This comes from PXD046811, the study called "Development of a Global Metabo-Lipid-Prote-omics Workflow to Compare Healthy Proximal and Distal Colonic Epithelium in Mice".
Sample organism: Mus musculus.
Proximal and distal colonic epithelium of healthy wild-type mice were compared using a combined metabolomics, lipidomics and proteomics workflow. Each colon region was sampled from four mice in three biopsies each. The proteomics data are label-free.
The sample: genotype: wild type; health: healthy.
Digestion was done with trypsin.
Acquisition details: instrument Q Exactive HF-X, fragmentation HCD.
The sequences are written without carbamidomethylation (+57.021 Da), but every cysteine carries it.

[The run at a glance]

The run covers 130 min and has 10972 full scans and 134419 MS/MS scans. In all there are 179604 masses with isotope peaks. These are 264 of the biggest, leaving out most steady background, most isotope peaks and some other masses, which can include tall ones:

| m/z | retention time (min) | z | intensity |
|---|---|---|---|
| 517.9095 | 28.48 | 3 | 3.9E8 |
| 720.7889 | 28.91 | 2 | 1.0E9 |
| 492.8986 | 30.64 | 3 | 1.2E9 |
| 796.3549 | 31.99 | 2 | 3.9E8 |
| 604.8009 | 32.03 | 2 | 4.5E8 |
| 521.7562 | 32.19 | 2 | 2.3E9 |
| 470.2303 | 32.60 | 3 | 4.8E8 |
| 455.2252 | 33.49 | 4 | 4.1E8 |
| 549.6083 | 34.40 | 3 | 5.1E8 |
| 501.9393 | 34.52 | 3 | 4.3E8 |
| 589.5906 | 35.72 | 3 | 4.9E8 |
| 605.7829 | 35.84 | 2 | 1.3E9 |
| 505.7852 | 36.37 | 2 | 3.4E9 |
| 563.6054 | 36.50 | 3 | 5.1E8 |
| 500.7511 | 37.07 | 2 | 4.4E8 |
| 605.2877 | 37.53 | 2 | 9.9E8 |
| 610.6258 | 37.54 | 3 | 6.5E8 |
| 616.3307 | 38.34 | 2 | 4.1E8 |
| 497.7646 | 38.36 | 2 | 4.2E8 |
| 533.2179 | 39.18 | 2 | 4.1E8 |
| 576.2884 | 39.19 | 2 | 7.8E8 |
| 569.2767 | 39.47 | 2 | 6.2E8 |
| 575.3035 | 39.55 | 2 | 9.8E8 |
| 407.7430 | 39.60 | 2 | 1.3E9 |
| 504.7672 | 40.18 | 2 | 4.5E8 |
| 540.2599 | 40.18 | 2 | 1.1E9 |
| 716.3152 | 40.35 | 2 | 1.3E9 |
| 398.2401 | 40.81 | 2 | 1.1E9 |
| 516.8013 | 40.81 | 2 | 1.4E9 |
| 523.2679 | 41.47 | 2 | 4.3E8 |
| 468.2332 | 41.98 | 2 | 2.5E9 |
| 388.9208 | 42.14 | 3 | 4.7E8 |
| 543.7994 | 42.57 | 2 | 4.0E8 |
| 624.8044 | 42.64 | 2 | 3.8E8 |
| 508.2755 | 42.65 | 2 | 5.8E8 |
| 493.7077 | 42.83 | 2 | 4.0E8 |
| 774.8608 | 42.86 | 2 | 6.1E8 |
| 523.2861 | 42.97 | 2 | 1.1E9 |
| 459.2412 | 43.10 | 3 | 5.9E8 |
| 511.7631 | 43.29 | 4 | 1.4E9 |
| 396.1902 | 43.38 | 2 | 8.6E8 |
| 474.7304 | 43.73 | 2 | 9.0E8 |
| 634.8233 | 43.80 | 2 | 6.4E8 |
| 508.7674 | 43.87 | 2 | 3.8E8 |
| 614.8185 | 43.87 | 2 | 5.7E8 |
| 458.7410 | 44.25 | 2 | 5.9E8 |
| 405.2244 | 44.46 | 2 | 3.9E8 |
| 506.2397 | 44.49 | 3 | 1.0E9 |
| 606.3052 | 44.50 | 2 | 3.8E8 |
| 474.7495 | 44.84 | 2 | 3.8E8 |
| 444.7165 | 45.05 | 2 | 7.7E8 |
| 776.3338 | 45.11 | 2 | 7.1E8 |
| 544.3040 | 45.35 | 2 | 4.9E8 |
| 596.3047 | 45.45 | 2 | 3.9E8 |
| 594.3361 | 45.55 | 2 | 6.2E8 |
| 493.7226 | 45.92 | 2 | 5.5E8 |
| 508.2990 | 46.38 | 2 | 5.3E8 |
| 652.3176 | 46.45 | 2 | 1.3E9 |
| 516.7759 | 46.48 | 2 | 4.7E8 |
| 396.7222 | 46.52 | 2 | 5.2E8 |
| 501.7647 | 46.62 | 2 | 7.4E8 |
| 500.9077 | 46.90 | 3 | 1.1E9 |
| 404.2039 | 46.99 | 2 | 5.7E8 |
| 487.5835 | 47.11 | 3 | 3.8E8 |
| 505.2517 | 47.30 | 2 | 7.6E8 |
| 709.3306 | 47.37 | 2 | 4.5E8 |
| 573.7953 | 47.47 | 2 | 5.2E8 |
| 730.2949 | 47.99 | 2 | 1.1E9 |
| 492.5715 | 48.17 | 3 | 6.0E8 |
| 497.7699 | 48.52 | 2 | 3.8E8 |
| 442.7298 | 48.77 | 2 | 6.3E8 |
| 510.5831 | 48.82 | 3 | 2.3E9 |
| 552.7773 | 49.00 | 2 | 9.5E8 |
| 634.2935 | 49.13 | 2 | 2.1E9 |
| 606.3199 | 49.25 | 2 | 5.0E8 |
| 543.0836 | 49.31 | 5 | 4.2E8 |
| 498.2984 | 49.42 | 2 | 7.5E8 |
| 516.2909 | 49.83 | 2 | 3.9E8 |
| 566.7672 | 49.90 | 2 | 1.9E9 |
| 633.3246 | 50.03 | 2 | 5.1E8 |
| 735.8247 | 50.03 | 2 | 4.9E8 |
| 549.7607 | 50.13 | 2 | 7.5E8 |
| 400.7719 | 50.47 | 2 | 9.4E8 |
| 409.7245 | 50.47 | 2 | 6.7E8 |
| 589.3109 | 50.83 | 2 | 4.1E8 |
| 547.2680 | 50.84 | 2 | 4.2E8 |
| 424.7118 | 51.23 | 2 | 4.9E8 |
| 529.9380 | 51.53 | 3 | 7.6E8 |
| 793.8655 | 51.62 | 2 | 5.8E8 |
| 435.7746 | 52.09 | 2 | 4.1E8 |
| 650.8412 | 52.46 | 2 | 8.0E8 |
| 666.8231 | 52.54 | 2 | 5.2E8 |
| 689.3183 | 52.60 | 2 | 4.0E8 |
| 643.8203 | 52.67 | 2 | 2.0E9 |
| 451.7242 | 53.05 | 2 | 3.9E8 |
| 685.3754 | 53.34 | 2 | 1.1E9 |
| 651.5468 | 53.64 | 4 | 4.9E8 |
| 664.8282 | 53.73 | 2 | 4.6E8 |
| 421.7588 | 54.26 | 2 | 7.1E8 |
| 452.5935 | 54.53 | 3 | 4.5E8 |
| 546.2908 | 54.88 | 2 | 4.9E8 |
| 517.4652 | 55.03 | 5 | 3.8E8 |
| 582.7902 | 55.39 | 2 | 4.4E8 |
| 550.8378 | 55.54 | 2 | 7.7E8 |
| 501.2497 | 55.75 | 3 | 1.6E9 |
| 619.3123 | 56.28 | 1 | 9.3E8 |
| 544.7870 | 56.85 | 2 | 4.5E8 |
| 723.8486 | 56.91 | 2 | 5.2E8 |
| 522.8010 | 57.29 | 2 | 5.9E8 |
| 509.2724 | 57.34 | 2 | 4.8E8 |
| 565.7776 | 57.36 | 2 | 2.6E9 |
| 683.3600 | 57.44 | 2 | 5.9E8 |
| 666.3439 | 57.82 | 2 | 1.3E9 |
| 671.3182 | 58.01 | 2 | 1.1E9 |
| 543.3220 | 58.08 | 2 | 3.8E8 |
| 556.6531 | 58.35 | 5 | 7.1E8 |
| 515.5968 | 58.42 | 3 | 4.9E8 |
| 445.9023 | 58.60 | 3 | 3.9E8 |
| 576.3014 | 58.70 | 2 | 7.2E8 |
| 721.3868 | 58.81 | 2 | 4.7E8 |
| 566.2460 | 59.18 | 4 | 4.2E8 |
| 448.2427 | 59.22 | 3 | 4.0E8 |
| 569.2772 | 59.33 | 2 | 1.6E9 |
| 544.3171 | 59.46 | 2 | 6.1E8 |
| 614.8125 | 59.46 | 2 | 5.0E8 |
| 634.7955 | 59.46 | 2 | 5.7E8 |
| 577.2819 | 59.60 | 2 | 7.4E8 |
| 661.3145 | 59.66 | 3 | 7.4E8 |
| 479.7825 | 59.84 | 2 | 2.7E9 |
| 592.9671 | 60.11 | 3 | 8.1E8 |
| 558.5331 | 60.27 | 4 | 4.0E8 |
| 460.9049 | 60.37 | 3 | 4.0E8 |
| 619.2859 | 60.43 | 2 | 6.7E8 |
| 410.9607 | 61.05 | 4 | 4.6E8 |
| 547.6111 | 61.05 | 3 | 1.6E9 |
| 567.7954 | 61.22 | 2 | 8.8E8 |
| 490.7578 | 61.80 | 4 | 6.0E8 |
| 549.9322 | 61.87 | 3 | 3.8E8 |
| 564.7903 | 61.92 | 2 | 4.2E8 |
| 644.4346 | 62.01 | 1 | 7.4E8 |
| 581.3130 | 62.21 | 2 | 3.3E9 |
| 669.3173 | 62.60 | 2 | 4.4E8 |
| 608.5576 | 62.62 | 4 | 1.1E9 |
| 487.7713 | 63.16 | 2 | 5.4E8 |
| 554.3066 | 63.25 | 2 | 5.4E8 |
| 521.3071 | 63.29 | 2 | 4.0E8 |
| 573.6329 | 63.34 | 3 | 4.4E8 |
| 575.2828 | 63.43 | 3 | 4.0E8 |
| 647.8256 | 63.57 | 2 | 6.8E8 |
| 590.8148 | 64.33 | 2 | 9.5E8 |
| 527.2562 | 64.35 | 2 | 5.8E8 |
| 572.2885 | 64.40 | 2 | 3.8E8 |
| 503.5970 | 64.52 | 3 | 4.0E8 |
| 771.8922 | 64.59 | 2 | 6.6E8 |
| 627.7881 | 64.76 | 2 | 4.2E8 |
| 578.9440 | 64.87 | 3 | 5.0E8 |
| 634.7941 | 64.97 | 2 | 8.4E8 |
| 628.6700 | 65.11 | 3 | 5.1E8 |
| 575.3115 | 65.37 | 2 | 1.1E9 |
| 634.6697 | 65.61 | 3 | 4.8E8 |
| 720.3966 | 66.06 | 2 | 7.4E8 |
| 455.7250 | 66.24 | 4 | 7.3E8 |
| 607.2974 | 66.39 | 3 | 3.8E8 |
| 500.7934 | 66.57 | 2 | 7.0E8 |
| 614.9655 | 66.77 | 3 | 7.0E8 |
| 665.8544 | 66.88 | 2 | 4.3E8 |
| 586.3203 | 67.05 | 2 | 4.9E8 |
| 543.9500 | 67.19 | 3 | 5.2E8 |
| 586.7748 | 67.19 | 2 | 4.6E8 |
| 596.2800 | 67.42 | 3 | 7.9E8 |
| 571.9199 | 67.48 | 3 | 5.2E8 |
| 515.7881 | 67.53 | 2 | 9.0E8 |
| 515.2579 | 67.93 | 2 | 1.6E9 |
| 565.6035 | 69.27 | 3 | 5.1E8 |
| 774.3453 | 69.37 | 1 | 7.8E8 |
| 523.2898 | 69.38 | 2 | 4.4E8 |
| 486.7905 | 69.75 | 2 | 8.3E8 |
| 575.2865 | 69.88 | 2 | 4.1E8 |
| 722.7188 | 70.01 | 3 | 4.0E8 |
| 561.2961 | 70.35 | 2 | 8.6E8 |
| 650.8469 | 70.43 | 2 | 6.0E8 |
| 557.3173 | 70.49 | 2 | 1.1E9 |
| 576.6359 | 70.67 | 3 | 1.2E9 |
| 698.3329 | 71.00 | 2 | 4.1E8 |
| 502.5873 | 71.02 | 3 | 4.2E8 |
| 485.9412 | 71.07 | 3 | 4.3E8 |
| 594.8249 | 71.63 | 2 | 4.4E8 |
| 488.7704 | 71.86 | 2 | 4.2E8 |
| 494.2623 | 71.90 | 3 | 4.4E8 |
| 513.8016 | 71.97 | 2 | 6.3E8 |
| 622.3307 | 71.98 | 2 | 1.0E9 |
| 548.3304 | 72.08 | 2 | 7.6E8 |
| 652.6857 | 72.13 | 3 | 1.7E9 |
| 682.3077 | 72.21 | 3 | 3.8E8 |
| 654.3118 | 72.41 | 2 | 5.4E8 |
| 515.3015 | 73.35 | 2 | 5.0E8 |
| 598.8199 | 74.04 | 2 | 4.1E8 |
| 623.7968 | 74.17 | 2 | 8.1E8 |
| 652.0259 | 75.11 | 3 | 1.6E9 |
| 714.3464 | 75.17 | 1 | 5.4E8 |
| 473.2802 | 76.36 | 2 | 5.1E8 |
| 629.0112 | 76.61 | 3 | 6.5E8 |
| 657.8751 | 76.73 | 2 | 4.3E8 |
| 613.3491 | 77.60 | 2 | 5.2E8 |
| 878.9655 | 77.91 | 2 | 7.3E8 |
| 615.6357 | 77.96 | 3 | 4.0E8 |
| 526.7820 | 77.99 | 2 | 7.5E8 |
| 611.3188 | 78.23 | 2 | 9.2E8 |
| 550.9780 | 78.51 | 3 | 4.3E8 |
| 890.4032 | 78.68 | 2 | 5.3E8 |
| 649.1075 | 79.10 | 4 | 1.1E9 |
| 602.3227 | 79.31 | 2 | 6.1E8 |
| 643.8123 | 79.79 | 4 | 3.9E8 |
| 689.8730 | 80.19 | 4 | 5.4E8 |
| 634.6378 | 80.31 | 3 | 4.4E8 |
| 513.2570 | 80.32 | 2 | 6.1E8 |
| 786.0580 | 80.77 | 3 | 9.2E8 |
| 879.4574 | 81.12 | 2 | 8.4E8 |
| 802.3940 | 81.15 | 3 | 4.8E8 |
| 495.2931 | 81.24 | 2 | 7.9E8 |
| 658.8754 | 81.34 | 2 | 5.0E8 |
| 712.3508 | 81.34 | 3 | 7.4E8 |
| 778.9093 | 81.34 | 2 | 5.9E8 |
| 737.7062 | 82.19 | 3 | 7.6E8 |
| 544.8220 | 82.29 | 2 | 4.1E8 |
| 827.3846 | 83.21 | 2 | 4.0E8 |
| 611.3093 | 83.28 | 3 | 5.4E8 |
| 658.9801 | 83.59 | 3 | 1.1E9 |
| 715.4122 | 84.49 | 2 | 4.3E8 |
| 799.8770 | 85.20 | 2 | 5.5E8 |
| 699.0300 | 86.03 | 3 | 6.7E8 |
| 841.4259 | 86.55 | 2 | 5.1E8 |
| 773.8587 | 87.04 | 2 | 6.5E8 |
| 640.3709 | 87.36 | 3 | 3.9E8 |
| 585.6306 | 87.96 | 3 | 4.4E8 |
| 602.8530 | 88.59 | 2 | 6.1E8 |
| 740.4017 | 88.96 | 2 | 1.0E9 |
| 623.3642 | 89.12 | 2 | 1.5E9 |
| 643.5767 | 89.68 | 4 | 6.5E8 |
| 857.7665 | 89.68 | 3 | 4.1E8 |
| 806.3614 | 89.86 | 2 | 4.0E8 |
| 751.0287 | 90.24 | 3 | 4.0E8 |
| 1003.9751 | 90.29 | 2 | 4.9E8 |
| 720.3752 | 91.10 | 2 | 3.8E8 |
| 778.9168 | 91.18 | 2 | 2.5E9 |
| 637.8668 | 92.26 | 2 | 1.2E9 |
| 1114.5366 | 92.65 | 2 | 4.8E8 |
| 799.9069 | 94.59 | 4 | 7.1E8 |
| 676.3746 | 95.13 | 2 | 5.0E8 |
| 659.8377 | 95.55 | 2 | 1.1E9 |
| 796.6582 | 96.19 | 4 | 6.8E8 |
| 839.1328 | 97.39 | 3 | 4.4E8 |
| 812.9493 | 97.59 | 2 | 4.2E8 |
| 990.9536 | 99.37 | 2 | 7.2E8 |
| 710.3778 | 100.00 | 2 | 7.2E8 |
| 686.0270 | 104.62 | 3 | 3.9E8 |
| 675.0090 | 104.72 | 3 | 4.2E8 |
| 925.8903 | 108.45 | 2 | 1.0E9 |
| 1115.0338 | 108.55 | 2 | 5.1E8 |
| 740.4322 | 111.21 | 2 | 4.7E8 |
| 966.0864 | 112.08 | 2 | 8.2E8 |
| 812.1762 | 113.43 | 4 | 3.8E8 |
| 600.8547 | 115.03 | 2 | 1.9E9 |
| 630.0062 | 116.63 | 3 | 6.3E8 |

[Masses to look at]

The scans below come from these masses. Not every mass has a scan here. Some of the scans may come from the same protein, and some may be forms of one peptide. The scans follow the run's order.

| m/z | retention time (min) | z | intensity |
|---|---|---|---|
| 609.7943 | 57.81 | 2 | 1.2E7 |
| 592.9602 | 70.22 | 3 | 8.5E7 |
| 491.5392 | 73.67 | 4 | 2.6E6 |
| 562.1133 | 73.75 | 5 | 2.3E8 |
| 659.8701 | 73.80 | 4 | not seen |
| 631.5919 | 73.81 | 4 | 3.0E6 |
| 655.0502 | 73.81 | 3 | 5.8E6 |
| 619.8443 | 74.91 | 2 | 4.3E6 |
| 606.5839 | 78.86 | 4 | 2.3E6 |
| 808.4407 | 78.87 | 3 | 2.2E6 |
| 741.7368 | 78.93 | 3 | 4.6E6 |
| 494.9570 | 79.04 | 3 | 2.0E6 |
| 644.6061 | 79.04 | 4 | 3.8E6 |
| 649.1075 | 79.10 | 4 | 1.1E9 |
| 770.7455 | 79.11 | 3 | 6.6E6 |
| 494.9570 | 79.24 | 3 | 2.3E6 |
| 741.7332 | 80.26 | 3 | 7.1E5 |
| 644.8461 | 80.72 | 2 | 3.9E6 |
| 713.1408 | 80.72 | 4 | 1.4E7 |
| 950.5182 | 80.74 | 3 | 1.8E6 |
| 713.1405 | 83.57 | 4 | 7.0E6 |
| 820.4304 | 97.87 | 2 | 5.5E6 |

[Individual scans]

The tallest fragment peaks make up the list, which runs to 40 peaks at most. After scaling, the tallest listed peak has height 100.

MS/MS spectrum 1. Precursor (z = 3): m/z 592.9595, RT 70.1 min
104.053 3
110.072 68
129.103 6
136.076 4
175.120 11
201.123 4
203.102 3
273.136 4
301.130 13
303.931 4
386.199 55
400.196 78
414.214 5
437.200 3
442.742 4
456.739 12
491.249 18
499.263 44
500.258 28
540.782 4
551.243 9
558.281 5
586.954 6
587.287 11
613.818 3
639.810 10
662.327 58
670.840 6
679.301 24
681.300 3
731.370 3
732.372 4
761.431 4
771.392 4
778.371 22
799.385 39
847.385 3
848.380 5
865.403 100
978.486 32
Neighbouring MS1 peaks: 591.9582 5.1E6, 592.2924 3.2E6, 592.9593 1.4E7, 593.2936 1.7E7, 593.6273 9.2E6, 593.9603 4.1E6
Fragment ions:
  865.40 y7
  400.20 b6++
  110.07 imm H
  662.33 b5
  499.26 b4
  799.39 b6
  978.49 y8
  500.26 b8++
  679.30 y5
  778.37 y6
  491.25 b8-H2O++
  301.13 int. YH
  456.74 b7++
  175.12 y1
  587.29 parent-NH3+++
  639.81 y10++
  551.24 y4
  586.95 parent-H2O+++
  670.84 b11++
  558.28 y9++
  848.38 y7-NH3
  414.21 int. YHI
  771.39 a6
  136.08 imm Y
  540.78 b9-H2O++
  201.12 int. IS
  273.14 int. YH-CO
  437.20 y3
  613.82 b10++
  847.39 y7-H2O
  104.05 imm M
ID: NRLDYHISVQNMMR
Match confidence: 99%

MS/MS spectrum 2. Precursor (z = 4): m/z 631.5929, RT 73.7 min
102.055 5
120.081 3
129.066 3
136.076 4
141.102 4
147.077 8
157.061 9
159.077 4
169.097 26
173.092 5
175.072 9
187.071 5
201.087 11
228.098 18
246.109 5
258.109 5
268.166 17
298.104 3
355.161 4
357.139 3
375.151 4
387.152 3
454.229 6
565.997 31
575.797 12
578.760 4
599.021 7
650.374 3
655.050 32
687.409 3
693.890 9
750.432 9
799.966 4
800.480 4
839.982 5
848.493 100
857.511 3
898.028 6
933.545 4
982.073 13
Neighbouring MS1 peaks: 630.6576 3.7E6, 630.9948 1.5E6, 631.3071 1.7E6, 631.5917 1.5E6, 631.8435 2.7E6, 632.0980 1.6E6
Fragment ions:
  848.49 y15++
  655.05 y18+++
  566.00 y15+++
  169.10 int. PA
  228.10 b3-H2O
  268.17 int. PAV
  982.07 y18++
  201.09 int. AE
  693.89 y12++
  750.43 y13++
  175.07 b2
  157.06 b2-H2O
  147.08 a2
  599.02 y16+++
  898.03 y16++
  246.11 b3
  187.07 int. EG
  173.09 int. AE-CO
  839.98 y15-NH3++
  102.06 imm E
  258.11 int. AEG
  159.08 int. SA
  933.55 y17++
  375.15 b4
  355.16 int. GEPA
  799.97 y14++
  141.10 int. PA-CO
  387.15 int. AEGE
  357.14 b4-H2O
  650.37 y11++
ID: SSAEGEPAVPVLSNHRPPQPLKGR
Match confidence: 90%

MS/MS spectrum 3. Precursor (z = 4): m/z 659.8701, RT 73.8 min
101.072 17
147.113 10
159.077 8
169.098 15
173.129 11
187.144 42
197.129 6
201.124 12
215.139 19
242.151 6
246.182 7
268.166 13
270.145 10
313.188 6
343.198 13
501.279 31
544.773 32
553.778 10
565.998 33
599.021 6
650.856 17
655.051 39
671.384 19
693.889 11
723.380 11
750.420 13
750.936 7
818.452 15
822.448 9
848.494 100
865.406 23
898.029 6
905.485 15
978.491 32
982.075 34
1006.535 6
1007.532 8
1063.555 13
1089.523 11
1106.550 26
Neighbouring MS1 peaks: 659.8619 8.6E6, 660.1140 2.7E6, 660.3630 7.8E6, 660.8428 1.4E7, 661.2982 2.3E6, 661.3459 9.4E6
Relative to scan 2, this peptide measures about 113.11 Da heavier. Shared peaks include that scan's y12++, y15++, y15+++, y16++, y16+++, y18++ and y18+++.
Fragment ions:
  848.49 y15++
  655.05 y18+++
  982.08 y18++
  566.00 y15+++
  101.07 imm Q
  268.17 int. PAV
  201.12 b2
  693.89 y12++
  173.13 a2
  270.15 b3-H2O
  599.02 y16+++
  898.03 y16++
ID: LSSAEGEPAVPVLSNHRPPQPLKGR
Match confidence: 90%

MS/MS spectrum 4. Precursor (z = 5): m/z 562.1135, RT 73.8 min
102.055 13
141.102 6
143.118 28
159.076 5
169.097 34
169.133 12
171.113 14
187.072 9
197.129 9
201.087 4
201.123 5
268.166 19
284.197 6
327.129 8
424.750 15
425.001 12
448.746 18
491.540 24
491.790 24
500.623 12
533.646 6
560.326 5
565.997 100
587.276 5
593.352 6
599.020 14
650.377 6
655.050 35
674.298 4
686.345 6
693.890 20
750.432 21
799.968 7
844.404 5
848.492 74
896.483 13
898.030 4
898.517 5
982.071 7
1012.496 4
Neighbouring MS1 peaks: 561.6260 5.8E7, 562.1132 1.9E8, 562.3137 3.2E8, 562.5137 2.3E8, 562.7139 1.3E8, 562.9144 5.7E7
Compared with scan 3, the neutral mass is about 170.08 Da heavier. Recurring here: that scan's y12++, y15++, y15+++, y16++, y16+++, y18++ and y18+++.
Fragment ions:
  566.00 y15+++
  848.49 y15++
  655.05 y18+++
  169.10 int. PA
  143.12 a2
  750.43 y13++
  693.89 y12++
  268.17 int. PAV
  599.02 y16+++
  171.11 b2
  102.06 imm E
  500.62 y13+++
  169.13 int. VP-CO
  197.13 int. VP
  187.07 int. EG
  982.07 y18++
  799.97 y14++
  141.10 int. PA-CO
  650.38 y11++
  533.65 y14+++
  593.35 y10++
  284.20 b3
  844.40 b9
  201.12 int. LS
  159.08 int. SA
  898.03 y16++
  1012.50 b11
  201.09 int. AE
ID: GLLSSAEGEPAVPVLSNHRPPQPLKGR
Match confidence: 90%

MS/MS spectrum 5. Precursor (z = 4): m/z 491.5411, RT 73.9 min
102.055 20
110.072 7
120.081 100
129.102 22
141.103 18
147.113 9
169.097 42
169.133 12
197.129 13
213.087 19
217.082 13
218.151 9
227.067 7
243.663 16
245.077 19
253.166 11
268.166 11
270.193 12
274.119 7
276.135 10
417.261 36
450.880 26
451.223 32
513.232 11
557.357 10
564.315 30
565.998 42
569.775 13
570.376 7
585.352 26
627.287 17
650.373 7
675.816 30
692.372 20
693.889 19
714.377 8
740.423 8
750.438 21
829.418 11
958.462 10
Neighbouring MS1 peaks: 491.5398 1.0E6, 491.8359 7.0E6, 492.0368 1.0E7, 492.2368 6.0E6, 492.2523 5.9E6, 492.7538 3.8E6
Relative to scan 2, the neutral mass is about 560.21 Da lighter. Shared peaks include scan 2's y11++, y12++, y13++ and y15+++.
Fragment ions:
  566.00 y15+++
  169.10 b2
  750.44 y13++
  693.89 y12++
  141.10 a2
  268.17 b3
  570.38 y5
  650.37 y11++
  110.07 imm H
ID: PAVPVLSNHRPPQPLKGR
Match confidence: 90%

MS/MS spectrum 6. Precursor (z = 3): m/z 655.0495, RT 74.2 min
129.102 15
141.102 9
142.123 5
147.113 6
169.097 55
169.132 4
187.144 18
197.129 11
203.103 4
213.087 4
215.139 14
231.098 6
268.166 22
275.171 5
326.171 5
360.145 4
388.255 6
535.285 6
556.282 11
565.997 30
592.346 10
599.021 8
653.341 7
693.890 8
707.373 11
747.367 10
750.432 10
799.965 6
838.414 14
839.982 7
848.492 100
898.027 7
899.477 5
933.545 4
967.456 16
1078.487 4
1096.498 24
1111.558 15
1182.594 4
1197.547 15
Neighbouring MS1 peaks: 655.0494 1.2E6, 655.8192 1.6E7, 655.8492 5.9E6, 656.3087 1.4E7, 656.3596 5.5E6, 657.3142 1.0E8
Same neutral mass as scan 5, in a different charge state and at about the same time. The peaks in common include scan 5's b2, b3, y12++, y13++ and y15+++.
Fragment ions:
  848.49 y15++
  169.10 b2
  566.00 y15+++
  268.17 b3
  197.13 int. VP
  750.43 y13++
  141.10 a2
  599.02 y16+++
  693.89 y12++
  839.98 y15-NH3++
  898.03 y16++
  799.97 y14++
  933.55 y17++
  169.13 int. VP-CO
ID: PAVPVLSNHRPPQPLKGR
Match confidence: 90%

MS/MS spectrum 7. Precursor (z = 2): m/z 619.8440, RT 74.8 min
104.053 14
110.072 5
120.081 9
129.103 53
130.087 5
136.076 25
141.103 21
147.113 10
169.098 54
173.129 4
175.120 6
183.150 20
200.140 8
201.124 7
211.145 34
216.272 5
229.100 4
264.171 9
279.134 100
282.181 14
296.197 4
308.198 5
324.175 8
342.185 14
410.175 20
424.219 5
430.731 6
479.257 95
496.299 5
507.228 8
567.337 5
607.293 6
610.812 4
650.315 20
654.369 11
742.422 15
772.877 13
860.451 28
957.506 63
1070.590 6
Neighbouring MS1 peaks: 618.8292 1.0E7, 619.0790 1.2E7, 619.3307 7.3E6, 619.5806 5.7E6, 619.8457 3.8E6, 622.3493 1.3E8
Fragment ions:
  479.26 y9++
  957.51 y9
  169.10 b2
  129.10 y1-H2O
  211.15 int. PL
  860.45 y8
  136.08 imm Y
  141.10 a2
  650.32 y6
  183.15 int. PL-CO
  282.18 b3
  147.11 y1
  264.17 b3-H2O
  1070.59 y10
  430.73 y8++
  130.09 y1-NH3
  424.22 y4
  308.20 int. PLP
ID: APLPPLPEYGGK
Match confidence: 99%

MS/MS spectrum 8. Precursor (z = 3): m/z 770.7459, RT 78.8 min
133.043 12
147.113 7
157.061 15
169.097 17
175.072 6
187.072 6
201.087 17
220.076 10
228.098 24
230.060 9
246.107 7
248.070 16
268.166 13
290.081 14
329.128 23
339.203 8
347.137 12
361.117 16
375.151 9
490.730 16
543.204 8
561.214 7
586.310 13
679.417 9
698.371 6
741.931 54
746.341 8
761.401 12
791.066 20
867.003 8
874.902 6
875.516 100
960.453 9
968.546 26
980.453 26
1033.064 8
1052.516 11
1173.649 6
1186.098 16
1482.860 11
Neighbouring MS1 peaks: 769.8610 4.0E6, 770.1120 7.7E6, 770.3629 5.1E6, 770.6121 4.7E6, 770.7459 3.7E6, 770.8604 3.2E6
Compared with scan 2, this peptide measures about 213.13 Da lighter. Shared peaks include that scan's b2, b3 and b4. Moved by the same mass, divided by the ion's charge: scan 2's y15++ to 741.93 (y13++ here), y18++ to 875.52 (y16++ here).
Fragment ions:
  875.52 y16++
  741.93 y13++
  968.55 y18++
  228.10 b3-H2O
  201.09 int. AE
  169.10 int. PA
  157.06 b2-H2O
  268.17 int. PAV
  1482.86 y13
  679.42 y6
  375.15 b4
  867.00 y16-NH3++
  339.20 int. QPL
  1033.06 y19++
  543.20 b6-H2O
  561.21 b6
  246.11 b3
  147.11 y1
  175.07 b2
  187.07 int. EG
  1173.65 y10
ID: SSAEGEPAVPVLSNHRPPQPLK
Match confidence: 90%

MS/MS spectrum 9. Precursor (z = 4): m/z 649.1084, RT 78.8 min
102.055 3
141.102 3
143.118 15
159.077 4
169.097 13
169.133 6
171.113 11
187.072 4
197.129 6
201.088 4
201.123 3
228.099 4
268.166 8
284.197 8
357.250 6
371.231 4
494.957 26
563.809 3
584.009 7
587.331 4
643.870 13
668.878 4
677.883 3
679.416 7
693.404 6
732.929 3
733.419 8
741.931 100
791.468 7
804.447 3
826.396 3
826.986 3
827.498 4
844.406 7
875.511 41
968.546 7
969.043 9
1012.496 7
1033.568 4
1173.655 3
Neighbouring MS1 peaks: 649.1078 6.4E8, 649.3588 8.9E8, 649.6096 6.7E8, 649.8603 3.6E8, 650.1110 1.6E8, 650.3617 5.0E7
Against scan 4, this peptide measures about 213.13 Da lighter. The peaks in common include that scan's b2, b3, b9 and b11. Shifted by that mass, divided by the ion's charge: that scan's y12++ to 587.33 (y10++ here), y13++ to 643.87 (y11++ here), y14++ to 693.40 (y12++ here), y15++ to 741.93 (y13++ here), y15+++ to 494.96 (y13+++ here).
Fragment ions:
  741.93 y13++
  875.51 y16++
  494.96 y13+++
  143.12 a2
  643.87 y11++
  169.10 int. PA
  171.11 b2
  969.04 y18++ 13C
  268.17 int. PAV
  284.20 b3
  733.42 y13-NH3++
  584.01 y16+++
  1012.50 b11
  791.47 y14++
  679.42 y6
  968.55 y18++
  844.41 b9
  169.13 int. VP-CO
  197.13 int. VP
  693.40 y12++
  357.25 y3
  187.07 int. EG
  201.09 int. AE
  587.33 y10++
  159.08 int. SA
  371.23 b4
  102.06 imm E
  732.93 y13-H2O++
  201.12 int. LS
  826.40 b9-H2O
  826.99 y15++
  141.10 int. PA-CO
  1173.66 y10
ID: GLLSSAEGEPAVPVLSNHRPPQPLK
Match confidence: 99%

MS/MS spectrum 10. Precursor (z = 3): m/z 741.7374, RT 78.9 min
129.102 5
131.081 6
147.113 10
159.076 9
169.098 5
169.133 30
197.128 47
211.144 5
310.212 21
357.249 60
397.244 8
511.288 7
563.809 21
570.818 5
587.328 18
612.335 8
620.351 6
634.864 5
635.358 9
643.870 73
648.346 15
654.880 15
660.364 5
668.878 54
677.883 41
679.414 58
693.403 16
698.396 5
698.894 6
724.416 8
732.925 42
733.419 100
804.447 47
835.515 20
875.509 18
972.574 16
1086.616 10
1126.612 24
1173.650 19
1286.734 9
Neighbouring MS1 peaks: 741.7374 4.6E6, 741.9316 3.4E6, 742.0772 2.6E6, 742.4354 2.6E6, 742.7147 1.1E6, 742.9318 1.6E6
Relative to scan 8, the neutral mass is about 87.03 Da lighter. Recurring here: that scan's y1, y6, y10 and y16++. Shifted by that mass: that scan's b3 to 159.08 (b2 here).
Fragment ions:
  733.42 y13-NH3++
  643.87 y11++
  357.25 y3
  679.41 y6
  197.13 int. VP
  732.93 y13-H2O++
  169.13 int. VP-CO
  310.21 int. PVL
  835.52 y7
  1173.65 y10
  587.33 y10++
  875.51 y16++
  972.57 y8
  693.40 y12++
  648.35 int. PVLSNH
  147.11 y1
  1086.62 y9
  1286.73 y11
  159.08 b2
  635.36 y11-NH3++
  397.24 int. PVLS
  511.29 int. PVLSN
  131.08 a2
  129.10 y1-H2O
  634.86 y11-H2O++
  169.10 int. PA
  211.14 int. PL
ID: SAEGEPAVPVLSNHRPPQPLK
Match confidence: 98%

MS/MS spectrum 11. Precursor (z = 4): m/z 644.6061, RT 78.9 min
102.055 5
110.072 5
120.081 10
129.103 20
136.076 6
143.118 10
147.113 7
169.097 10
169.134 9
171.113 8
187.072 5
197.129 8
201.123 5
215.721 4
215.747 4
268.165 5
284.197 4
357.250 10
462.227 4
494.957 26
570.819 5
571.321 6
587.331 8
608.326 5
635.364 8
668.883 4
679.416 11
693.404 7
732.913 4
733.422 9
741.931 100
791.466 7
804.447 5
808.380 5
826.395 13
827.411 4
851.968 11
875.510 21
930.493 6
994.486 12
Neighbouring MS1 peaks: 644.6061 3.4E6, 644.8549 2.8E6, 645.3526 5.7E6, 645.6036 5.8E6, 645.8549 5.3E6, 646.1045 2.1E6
Fragment ions:
  741.93 y13++
  494.96 y13+++
  875.51 y16++
  129.10 y1-H2O
  826.40 b9
  994.49 b11
  679.42 y6
  169.10 int. PA
  357.25 y3
  143.12 a2
  733.42 y13-NH3++
  169.13 int. VP-CO
  197.13 int. VP
  635.36 y11-NH3++
  171.11 b2
  587.33 y10++
  791.47 y14++
  147.11 y1
  693.40 y12++
  102.06 imm E
  187.07 int. EG
  808.38 b9-H2O
  268.17 int. PAV
  110.07 imm H
  201.12 int. LS
  284.20 b3
ID: GLLS(-h2o)SAEGEPAVPVLSNHRPPQPLK
Match confidence: 10%
Not ruled out: GLLSS(-h2o)AEGEPAVPVLSNHRPPQPLK, 10%; GLLSSAE(-h2o)GEPAVPVLSNHRPPQPLK, 10%; GLLSSAEGE(-h2o)PAVPVLSNHRPPQPLK, 10%
Too few site-determining ions to place the modification firmly.

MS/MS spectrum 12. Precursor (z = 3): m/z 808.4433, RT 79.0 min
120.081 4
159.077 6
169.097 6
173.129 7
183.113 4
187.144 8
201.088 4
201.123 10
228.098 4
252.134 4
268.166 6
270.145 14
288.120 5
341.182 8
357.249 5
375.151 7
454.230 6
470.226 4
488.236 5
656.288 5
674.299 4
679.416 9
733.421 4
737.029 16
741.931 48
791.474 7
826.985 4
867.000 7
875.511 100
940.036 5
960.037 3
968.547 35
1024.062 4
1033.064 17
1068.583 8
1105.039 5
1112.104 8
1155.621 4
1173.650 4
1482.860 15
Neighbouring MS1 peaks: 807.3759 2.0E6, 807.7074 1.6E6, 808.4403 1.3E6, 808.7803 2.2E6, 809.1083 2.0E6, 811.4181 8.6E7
Relative to scan 8, the neutral mass is about 113.09 Da heavier. Shared peaks include that scan's y6, y10, y13, y13++, y16++, y18++ and y19++. Shifted by that mass: scan 8's b4 to 488.24 (b5 here), b6 to 674.30 (b7 here).
Fragment ions:
  875.51 y16++
  741.93 y13++
  968.55 y18++
  1033.06 y19++
  1482.86 y13
  270.15 b3-H2O
  201.12 b2
  679.42 y6
  1068.58 y20++
  341.18 b4-H2O
  1112.10 y21++
  173.13 a2
  867.00 y16-NH3++
  791.47 y14++
  375.15 int. SSAE
  159.08 int. SA
  268.17 int. PAV
  169.10 int. PA
  288.12 int. SAE
  940.04 y17++
  488.24 b5
  656.29 b7-H2O
  357.25 y3
  1173.65 y10
  201.09 int. AE
  674.30 b7
  1155.62 y22++
  733.42 y13-NH3++
  183.11 b2-H2O
  470.23 b5-H2O
  1024.06 y19-H2O++
  826.99 y15++
  960.04 y18-NH3++
ID: LSSAEGEPAVPVLSNHRPPQPLK
Match confidence: 99%

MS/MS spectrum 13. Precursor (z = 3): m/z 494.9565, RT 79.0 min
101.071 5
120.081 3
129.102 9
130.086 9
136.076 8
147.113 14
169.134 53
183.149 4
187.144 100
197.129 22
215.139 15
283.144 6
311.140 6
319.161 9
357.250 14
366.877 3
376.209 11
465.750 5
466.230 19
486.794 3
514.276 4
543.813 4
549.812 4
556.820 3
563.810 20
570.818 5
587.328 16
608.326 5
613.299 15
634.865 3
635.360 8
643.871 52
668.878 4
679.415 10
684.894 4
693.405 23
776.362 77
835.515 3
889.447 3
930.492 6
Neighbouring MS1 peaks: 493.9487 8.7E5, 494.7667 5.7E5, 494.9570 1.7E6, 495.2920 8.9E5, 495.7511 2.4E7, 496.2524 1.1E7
Against scan 10, this peptide measures about 740.34 Da lighter. Recurring here: that scan's y1, y3, y6, y7, y10++, y11++ and y12++.
Fragment ions:
  169.13 a2
  643.87 y11++
  693.41 y12++
  197.13 b2
  563.81 b10++
  587.33 y10++
  357.25 y3
  147.11 y1
  679.42 y6
  129.10 y1-H2O
  130.09 y1-NH3
  635.36 y11-NH3++
  101.07 imm Q
  543.81 y9++
  668.88 b12++
  684.89 y12-NH3++
  634.87 y11-H2O++
  835.52 y7
  486.79 y8++
ID: PVLSNHRPPQPLK
Match confidence: 99%

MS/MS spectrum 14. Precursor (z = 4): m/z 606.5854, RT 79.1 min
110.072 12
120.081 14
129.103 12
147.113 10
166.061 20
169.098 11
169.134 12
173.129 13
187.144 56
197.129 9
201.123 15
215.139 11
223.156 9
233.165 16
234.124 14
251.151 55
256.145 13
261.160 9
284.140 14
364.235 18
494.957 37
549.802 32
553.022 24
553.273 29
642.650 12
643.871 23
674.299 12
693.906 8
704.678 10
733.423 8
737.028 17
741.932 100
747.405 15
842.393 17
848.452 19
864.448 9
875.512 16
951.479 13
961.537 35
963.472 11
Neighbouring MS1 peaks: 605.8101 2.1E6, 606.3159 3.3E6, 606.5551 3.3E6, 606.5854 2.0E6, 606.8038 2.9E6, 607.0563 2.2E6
Same neutral mass as scan 12, in a different charge state and at about the same time. Shared peaks include that scan's b2, b7, y13++ and y16++.
Fragment ions:
  741.93 y13++
  494.96 y13+++
  643.87 y11++
  842.39 b9
  875.51 y16++
  201.12 b2
  173.13 a2
  129.10 y1-H2O
  674.30 b7
  110.07 imm H
  147.11 y1
  864.45 b17-NH3++
  733.42 y13-NH3++
ID: LSSAEGEPAVPVLSNHRPPQPLK
Match confidence: 90%

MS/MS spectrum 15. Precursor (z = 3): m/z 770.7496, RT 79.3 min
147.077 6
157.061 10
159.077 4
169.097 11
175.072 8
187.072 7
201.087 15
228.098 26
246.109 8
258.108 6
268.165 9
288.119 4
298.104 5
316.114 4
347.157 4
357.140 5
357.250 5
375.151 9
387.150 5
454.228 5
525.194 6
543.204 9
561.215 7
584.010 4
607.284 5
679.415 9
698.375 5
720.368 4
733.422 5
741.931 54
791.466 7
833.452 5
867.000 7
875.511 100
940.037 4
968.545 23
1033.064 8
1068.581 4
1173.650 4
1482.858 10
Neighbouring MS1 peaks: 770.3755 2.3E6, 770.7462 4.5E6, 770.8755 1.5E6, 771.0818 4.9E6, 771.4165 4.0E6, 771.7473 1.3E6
Same precursor as scan 8. Recurring here: scan 8's b6, y6, y10, y13, y13++, y16++, y18++ and y19++.
Fragment ions:
  875.51 y16++
  741.93 y13++
  228.10 b3-H2O
  968.55 y18++
  201.09 int. AE
  169.10 int. PA
  157.06 b2-H2O
  1482.86 y13
  375.15 b4
  679.42 y6
  268.17 int. PAV
  543.20 b6-H2O
  175.07 b2
  1033.06 y19++
  246.11 b3
  867.00 y16-NH3++
  791.47 y14++
  561.22 b6
  187.07 int. EG
  258.11 int. AEG
  147.08 a2
  357.14 b4-H2O
  298.10 int. EGE-H2O
  357.25 y3
  387.15 int. AEGE
  733.42 y13-NH3++
  940.04 y17++
  347.16 a4
  1068.58 y20++
  316.11 int. EGE
  288.12 int. SAE
  1173.65 y10
  159.08 int. SA
ID: SSAEGEPAVPVLSNHRPPQPLK
Match confidence: 90%

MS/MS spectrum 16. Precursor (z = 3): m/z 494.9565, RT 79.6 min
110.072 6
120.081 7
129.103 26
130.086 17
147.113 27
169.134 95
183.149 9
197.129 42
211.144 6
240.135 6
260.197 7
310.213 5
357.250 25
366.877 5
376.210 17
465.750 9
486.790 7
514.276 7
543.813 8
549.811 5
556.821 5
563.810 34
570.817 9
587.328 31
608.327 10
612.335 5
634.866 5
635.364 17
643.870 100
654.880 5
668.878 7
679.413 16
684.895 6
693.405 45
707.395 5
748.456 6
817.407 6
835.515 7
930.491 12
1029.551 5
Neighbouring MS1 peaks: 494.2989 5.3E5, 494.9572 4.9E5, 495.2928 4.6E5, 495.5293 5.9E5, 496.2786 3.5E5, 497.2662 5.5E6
Same precursor as scan 13. Shared peaks include scan 13's y3, y6, y7, y8++, y9++, y10++, y11++ and y12++.
Fragment ions:
  643.87 y11++
  169.13 a2
  693.41 y12++
  197.13 b2
  563.81 b10++
  587.33 y10++
  147.11 y1
  129.10 y1-H2O
  357.25 y3
  130.09 y1-NH3
  679.41 y6
  183.15 int. PL-CO
  543.81 y9++
  668.88 b12++
  260.20 y2
  835.52 y7
  486.79 y8++
  211.14 int. PL
  110.07 imm H
  684.90 y12-NH3++
  634.87 y11-H2O++
  310.21 b3
  612.34 b11++
ID: PVLSNHRPPQPLK
Match confidence: 99%

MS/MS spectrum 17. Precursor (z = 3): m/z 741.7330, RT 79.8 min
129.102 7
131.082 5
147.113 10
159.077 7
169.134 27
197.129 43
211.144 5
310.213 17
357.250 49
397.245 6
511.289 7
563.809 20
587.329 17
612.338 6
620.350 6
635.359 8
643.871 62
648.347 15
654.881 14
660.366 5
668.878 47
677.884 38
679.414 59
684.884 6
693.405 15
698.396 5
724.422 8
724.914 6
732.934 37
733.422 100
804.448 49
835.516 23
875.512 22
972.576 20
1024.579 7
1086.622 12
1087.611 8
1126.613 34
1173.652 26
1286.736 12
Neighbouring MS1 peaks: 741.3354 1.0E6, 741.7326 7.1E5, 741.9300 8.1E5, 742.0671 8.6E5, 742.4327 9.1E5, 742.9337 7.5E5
The same precursor as scan 10. Recurring here: that scan's y8, y9, y10, y10++, y11, y11++, y12++ and y16++.
Fragment ions:
  733.42 y13-NH3++
  643.87 y11++
  679.41 y6
  357.25 y3
  197.13 int. VP
  732.93 y13-H2O++
  169.13 int. VP-CO
  1173.65 y10
  835.52 y7
  875.51 y16++
  972.58 y8
  310.21 int. PVL
  587.33 y10++
  693.41 y12++
  648.35 int. PVLSNH
  1286.74 y11
  1086.62 y9
  147.11 y1
  635.36 y11-NH3++
  129.10 y1-H2O
  511.29 int. PVLSN
  159.08 b2
  397.25 int. PVLS
  131.08 a2
  211.14 int. PL
ID: SAEGEPAVPVLSNHRPPQPLK
Match confidence: 98%

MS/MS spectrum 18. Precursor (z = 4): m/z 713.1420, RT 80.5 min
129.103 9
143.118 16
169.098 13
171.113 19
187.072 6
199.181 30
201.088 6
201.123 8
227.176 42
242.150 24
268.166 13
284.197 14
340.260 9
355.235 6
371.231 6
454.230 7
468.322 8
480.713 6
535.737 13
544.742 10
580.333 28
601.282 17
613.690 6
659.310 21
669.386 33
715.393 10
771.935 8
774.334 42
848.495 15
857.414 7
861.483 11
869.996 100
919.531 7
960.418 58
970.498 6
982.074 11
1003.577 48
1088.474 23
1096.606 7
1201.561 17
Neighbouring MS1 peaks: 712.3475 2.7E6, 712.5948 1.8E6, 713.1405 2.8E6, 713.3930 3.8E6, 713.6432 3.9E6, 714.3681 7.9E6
Fragment ions:
  870.00 y15++
  1003.58 y18++
  227.18 int. LL
  669.39 y18+++
  199.18 int. LL-CO
  580.33 y15+++
  171.11 b2
  143.12 a2
  284.20 b3
  169.10 int. PA
  268.17 int. PAV
  861.48 y15-NH3++
  715.39 y12++
  771.94 y13++
  201.12 int. LS
  1096.61 y20++
  919.53 y16++
  187.07 int. EG
  371.23 b4
  201.09 int. AE
ID: GLLSSAEGEPAVPVLSNHRPPQPLK(carb)GR
Match confidence: 30%

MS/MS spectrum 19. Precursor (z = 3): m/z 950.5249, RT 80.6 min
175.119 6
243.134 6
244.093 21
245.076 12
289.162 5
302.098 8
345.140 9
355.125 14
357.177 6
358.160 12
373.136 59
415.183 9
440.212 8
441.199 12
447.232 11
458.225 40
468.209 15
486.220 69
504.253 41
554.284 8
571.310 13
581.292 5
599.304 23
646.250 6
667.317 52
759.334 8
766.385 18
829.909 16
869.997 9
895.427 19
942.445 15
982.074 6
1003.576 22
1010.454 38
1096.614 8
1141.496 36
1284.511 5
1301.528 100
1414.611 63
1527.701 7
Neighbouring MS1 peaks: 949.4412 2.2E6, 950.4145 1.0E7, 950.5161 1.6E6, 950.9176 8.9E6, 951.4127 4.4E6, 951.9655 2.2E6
Fragment ions: none made
ID: not identified

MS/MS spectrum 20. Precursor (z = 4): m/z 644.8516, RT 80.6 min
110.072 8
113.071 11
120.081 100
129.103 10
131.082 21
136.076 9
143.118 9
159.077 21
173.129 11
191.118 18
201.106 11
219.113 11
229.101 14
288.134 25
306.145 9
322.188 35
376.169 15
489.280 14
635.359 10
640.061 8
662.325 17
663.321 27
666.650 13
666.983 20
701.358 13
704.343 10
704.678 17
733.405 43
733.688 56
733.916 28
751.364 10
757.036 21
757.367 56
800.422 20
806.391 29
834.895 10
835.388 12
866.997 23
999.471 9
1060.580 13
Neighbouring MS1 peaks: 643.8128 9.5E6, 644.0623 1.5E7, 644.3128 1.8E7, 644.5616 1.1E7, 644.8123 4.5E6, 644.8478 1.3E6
Fragment ions:
  733.41 y13++
  867.00 y16++
  489.28 y13+++
  129.10 y1-H2O
  635.36 y11++
  143.12 a2
  110.07 imm H
ID: GLLSSAEGEPAVPVLSN(-nh3)HRPPQPLK
Match confidence: 20%
Not ruled out: GLLSSAEGEPAVPVLSNHRPPQ(-nh3)PLK, 10%
Too few site-determining ions to place the modification firmly.

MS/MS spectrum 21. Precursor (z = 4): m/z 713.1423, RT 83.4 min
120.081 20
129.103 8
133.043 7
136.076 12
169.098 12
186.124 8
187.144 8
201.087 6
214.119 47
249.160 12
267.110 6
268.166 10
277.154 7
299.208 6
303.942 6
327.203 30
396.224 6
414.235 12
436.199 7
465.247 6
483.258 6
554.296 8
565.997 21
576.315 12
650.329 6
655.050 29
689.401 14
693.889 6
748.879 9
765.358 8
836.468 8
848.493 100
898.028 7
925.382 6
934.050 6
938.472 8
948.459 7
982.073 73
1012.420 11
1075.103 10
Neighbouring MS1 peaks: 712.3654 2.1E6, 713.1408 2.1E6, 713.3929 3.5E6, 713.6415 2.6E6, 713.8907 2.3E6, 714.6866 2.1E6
Fragment ions:
  848.49 y15++
  982.07 y18++
  214.12 b2
  327.20 b3
  655.05 y18+++
  566.00 y15+++
  169.10 int. PA
  414.24 b4
  268.17 int. PAV
  1075.10 y20++
  554.30 b6-H2O
  186.12 a2
  898.03 y16++
  483.26 b5-H2O
  299.21 a3
  396.22 b4-H2O
  693.89 y12++
  201.09 int. AE
ID: (carb)-GLLSSAEGEPAVPVLSNHRPPQPLKGR
Match confidence: 40%

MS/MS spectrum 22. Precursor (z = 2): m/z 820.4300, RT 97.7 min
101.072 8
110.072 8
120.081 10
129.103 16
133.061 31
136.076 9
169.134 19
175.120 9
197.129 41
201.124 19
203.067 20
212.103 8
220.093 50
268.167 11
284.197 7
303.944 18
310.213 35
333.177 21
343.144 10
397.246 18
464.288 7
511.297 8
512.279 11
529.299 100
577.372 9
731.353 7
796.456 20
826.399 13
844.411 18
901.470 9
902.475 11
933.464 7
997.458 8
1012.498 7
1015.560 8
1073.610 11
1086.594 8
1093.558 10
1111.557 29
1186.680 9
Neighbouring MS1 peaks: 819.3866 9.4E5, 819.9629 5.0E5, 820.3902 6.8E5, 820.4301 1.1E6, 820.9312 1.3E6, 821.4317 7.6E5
Relative to scan 9, the neutral mass is about 953.56 Da lighter. Recurring here: scan 9's b3, b9 and b11. Moved by the same mass: that scan's y10 to 220.09 (y2 here).
Fragment ions:
  529.30 b6
  220.09 y2
  197.13 int. VP
  310.21 int. PVL
  133.06 y1
  1111.56 b12
  333.18 y3
  796.46 y8
  203.07 y2-NH3
  169.13 int. VP-CO
  201.12 int. LS
  397.25 int. PVLS
  844.41 b9
  826.40 b9-H2O
  268.17 int. PAV
  1093.56 b12-H2O
  577.37 int. PAVPVL
  284.20 b3
  464.29 int. PAVPV
  1012.50 b11
ID: GLLSSAEGEPAVPVLSN
Match confidence: 99%

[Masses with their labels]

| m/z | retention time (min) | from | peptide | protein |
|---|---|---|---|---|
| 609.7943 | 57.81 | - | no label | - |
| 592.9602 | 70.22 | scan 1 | NRLDYHISVQNMMR | Atp5pb |
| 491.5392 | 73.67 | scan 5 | PAVPVLSNHRPPQPLKGR | Ca1 |
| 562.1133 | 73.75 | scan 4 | GLLSSAEGEPAVPVLSNHRPPQPLKGR | Ca1 |
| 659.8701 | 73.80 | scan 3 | LSSAEGEPAVPVLSNHRPPQPLKGR | Ca1 |
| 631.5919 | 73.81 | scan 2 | SSAEGEPAVPVLSNHRPPQPLKGR | Ca1 |
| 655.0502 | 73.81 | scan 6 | PAVPVLSNHRPPQPLKGR | Ca1 |
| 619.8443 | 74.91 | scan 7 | APLPPLPEYGGK | Atp5pb |
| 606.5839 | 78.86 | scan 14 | LSSAEGEPAVPVLSNHRPPQPLK | Ca1 |
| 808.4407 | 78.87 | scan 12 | LSSAEGEPAVPVLSNHRPPQPLK | Ca1 |
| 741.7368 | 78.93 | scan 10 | SAEGEPAVPVLSNHRPPQPLK | Ca1 |
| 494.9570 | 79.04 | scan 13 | PVLSNHRPPQPLK | Ca1 |
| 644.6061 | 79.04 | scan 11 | GLLS(-h2o)SAEGEPAVPVLSNHRPPQPLK (only a guess) | Ca1, if the peptide is right |
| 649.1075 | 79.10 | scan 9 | GLLSSAEGEPAVPVLSNHRPPQPLK | Ca1 |
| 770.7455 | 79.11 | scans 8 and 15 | SSAEGEPAVPVLSNHRPPQPLK | Ca1 |
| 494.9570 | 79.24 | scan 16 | PVLSNHRPPQPLK | Ca1 |
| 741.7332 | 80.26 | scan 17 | SAEGEPAVPVLSNHRPPQPLK | Ca1 |
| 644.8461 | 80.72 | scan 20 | GLLSSAEGEPAVPVLSN(-nh3)HRPPQPLK (only a guess) | Ca1, if the peptide is right |
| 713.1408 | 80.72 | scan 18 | GLLSSAEGEPAVPVLSNHRPPQPLK(carb)GR (only a guess) | Ca1, if the peptide is right |
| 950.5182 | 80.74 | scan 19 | no label | - |
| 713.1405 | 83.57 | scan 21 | (carb)-GLLSSAEGEPAVPVLSNHRPPQPLKGR (only a guess) | Ca1, if the peptide is right |
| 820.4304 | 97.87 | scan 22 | GLLSSAEGEPAVPVLSN | Ca1 |

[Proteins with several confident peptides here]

- Scans 1 and 7: 2 peptides of ATP synthase peripheral stalk subunit b, mitochondrial (Atp5pb, Q9CQQ7). These scans cover residues 42-53 and 195-208 of its 256 residues.
- Scans 2, 3, 4, 5, 6, 8, 9, 10, 12, 13, 14, 15, 16, 17 and 22: 10 peptides of Carbonic anhydrase 1 (Ca1, P13634). These scans cover residues 229-255 of its 261 residues. Scans 11, 18, 20 and 21 may belong here too.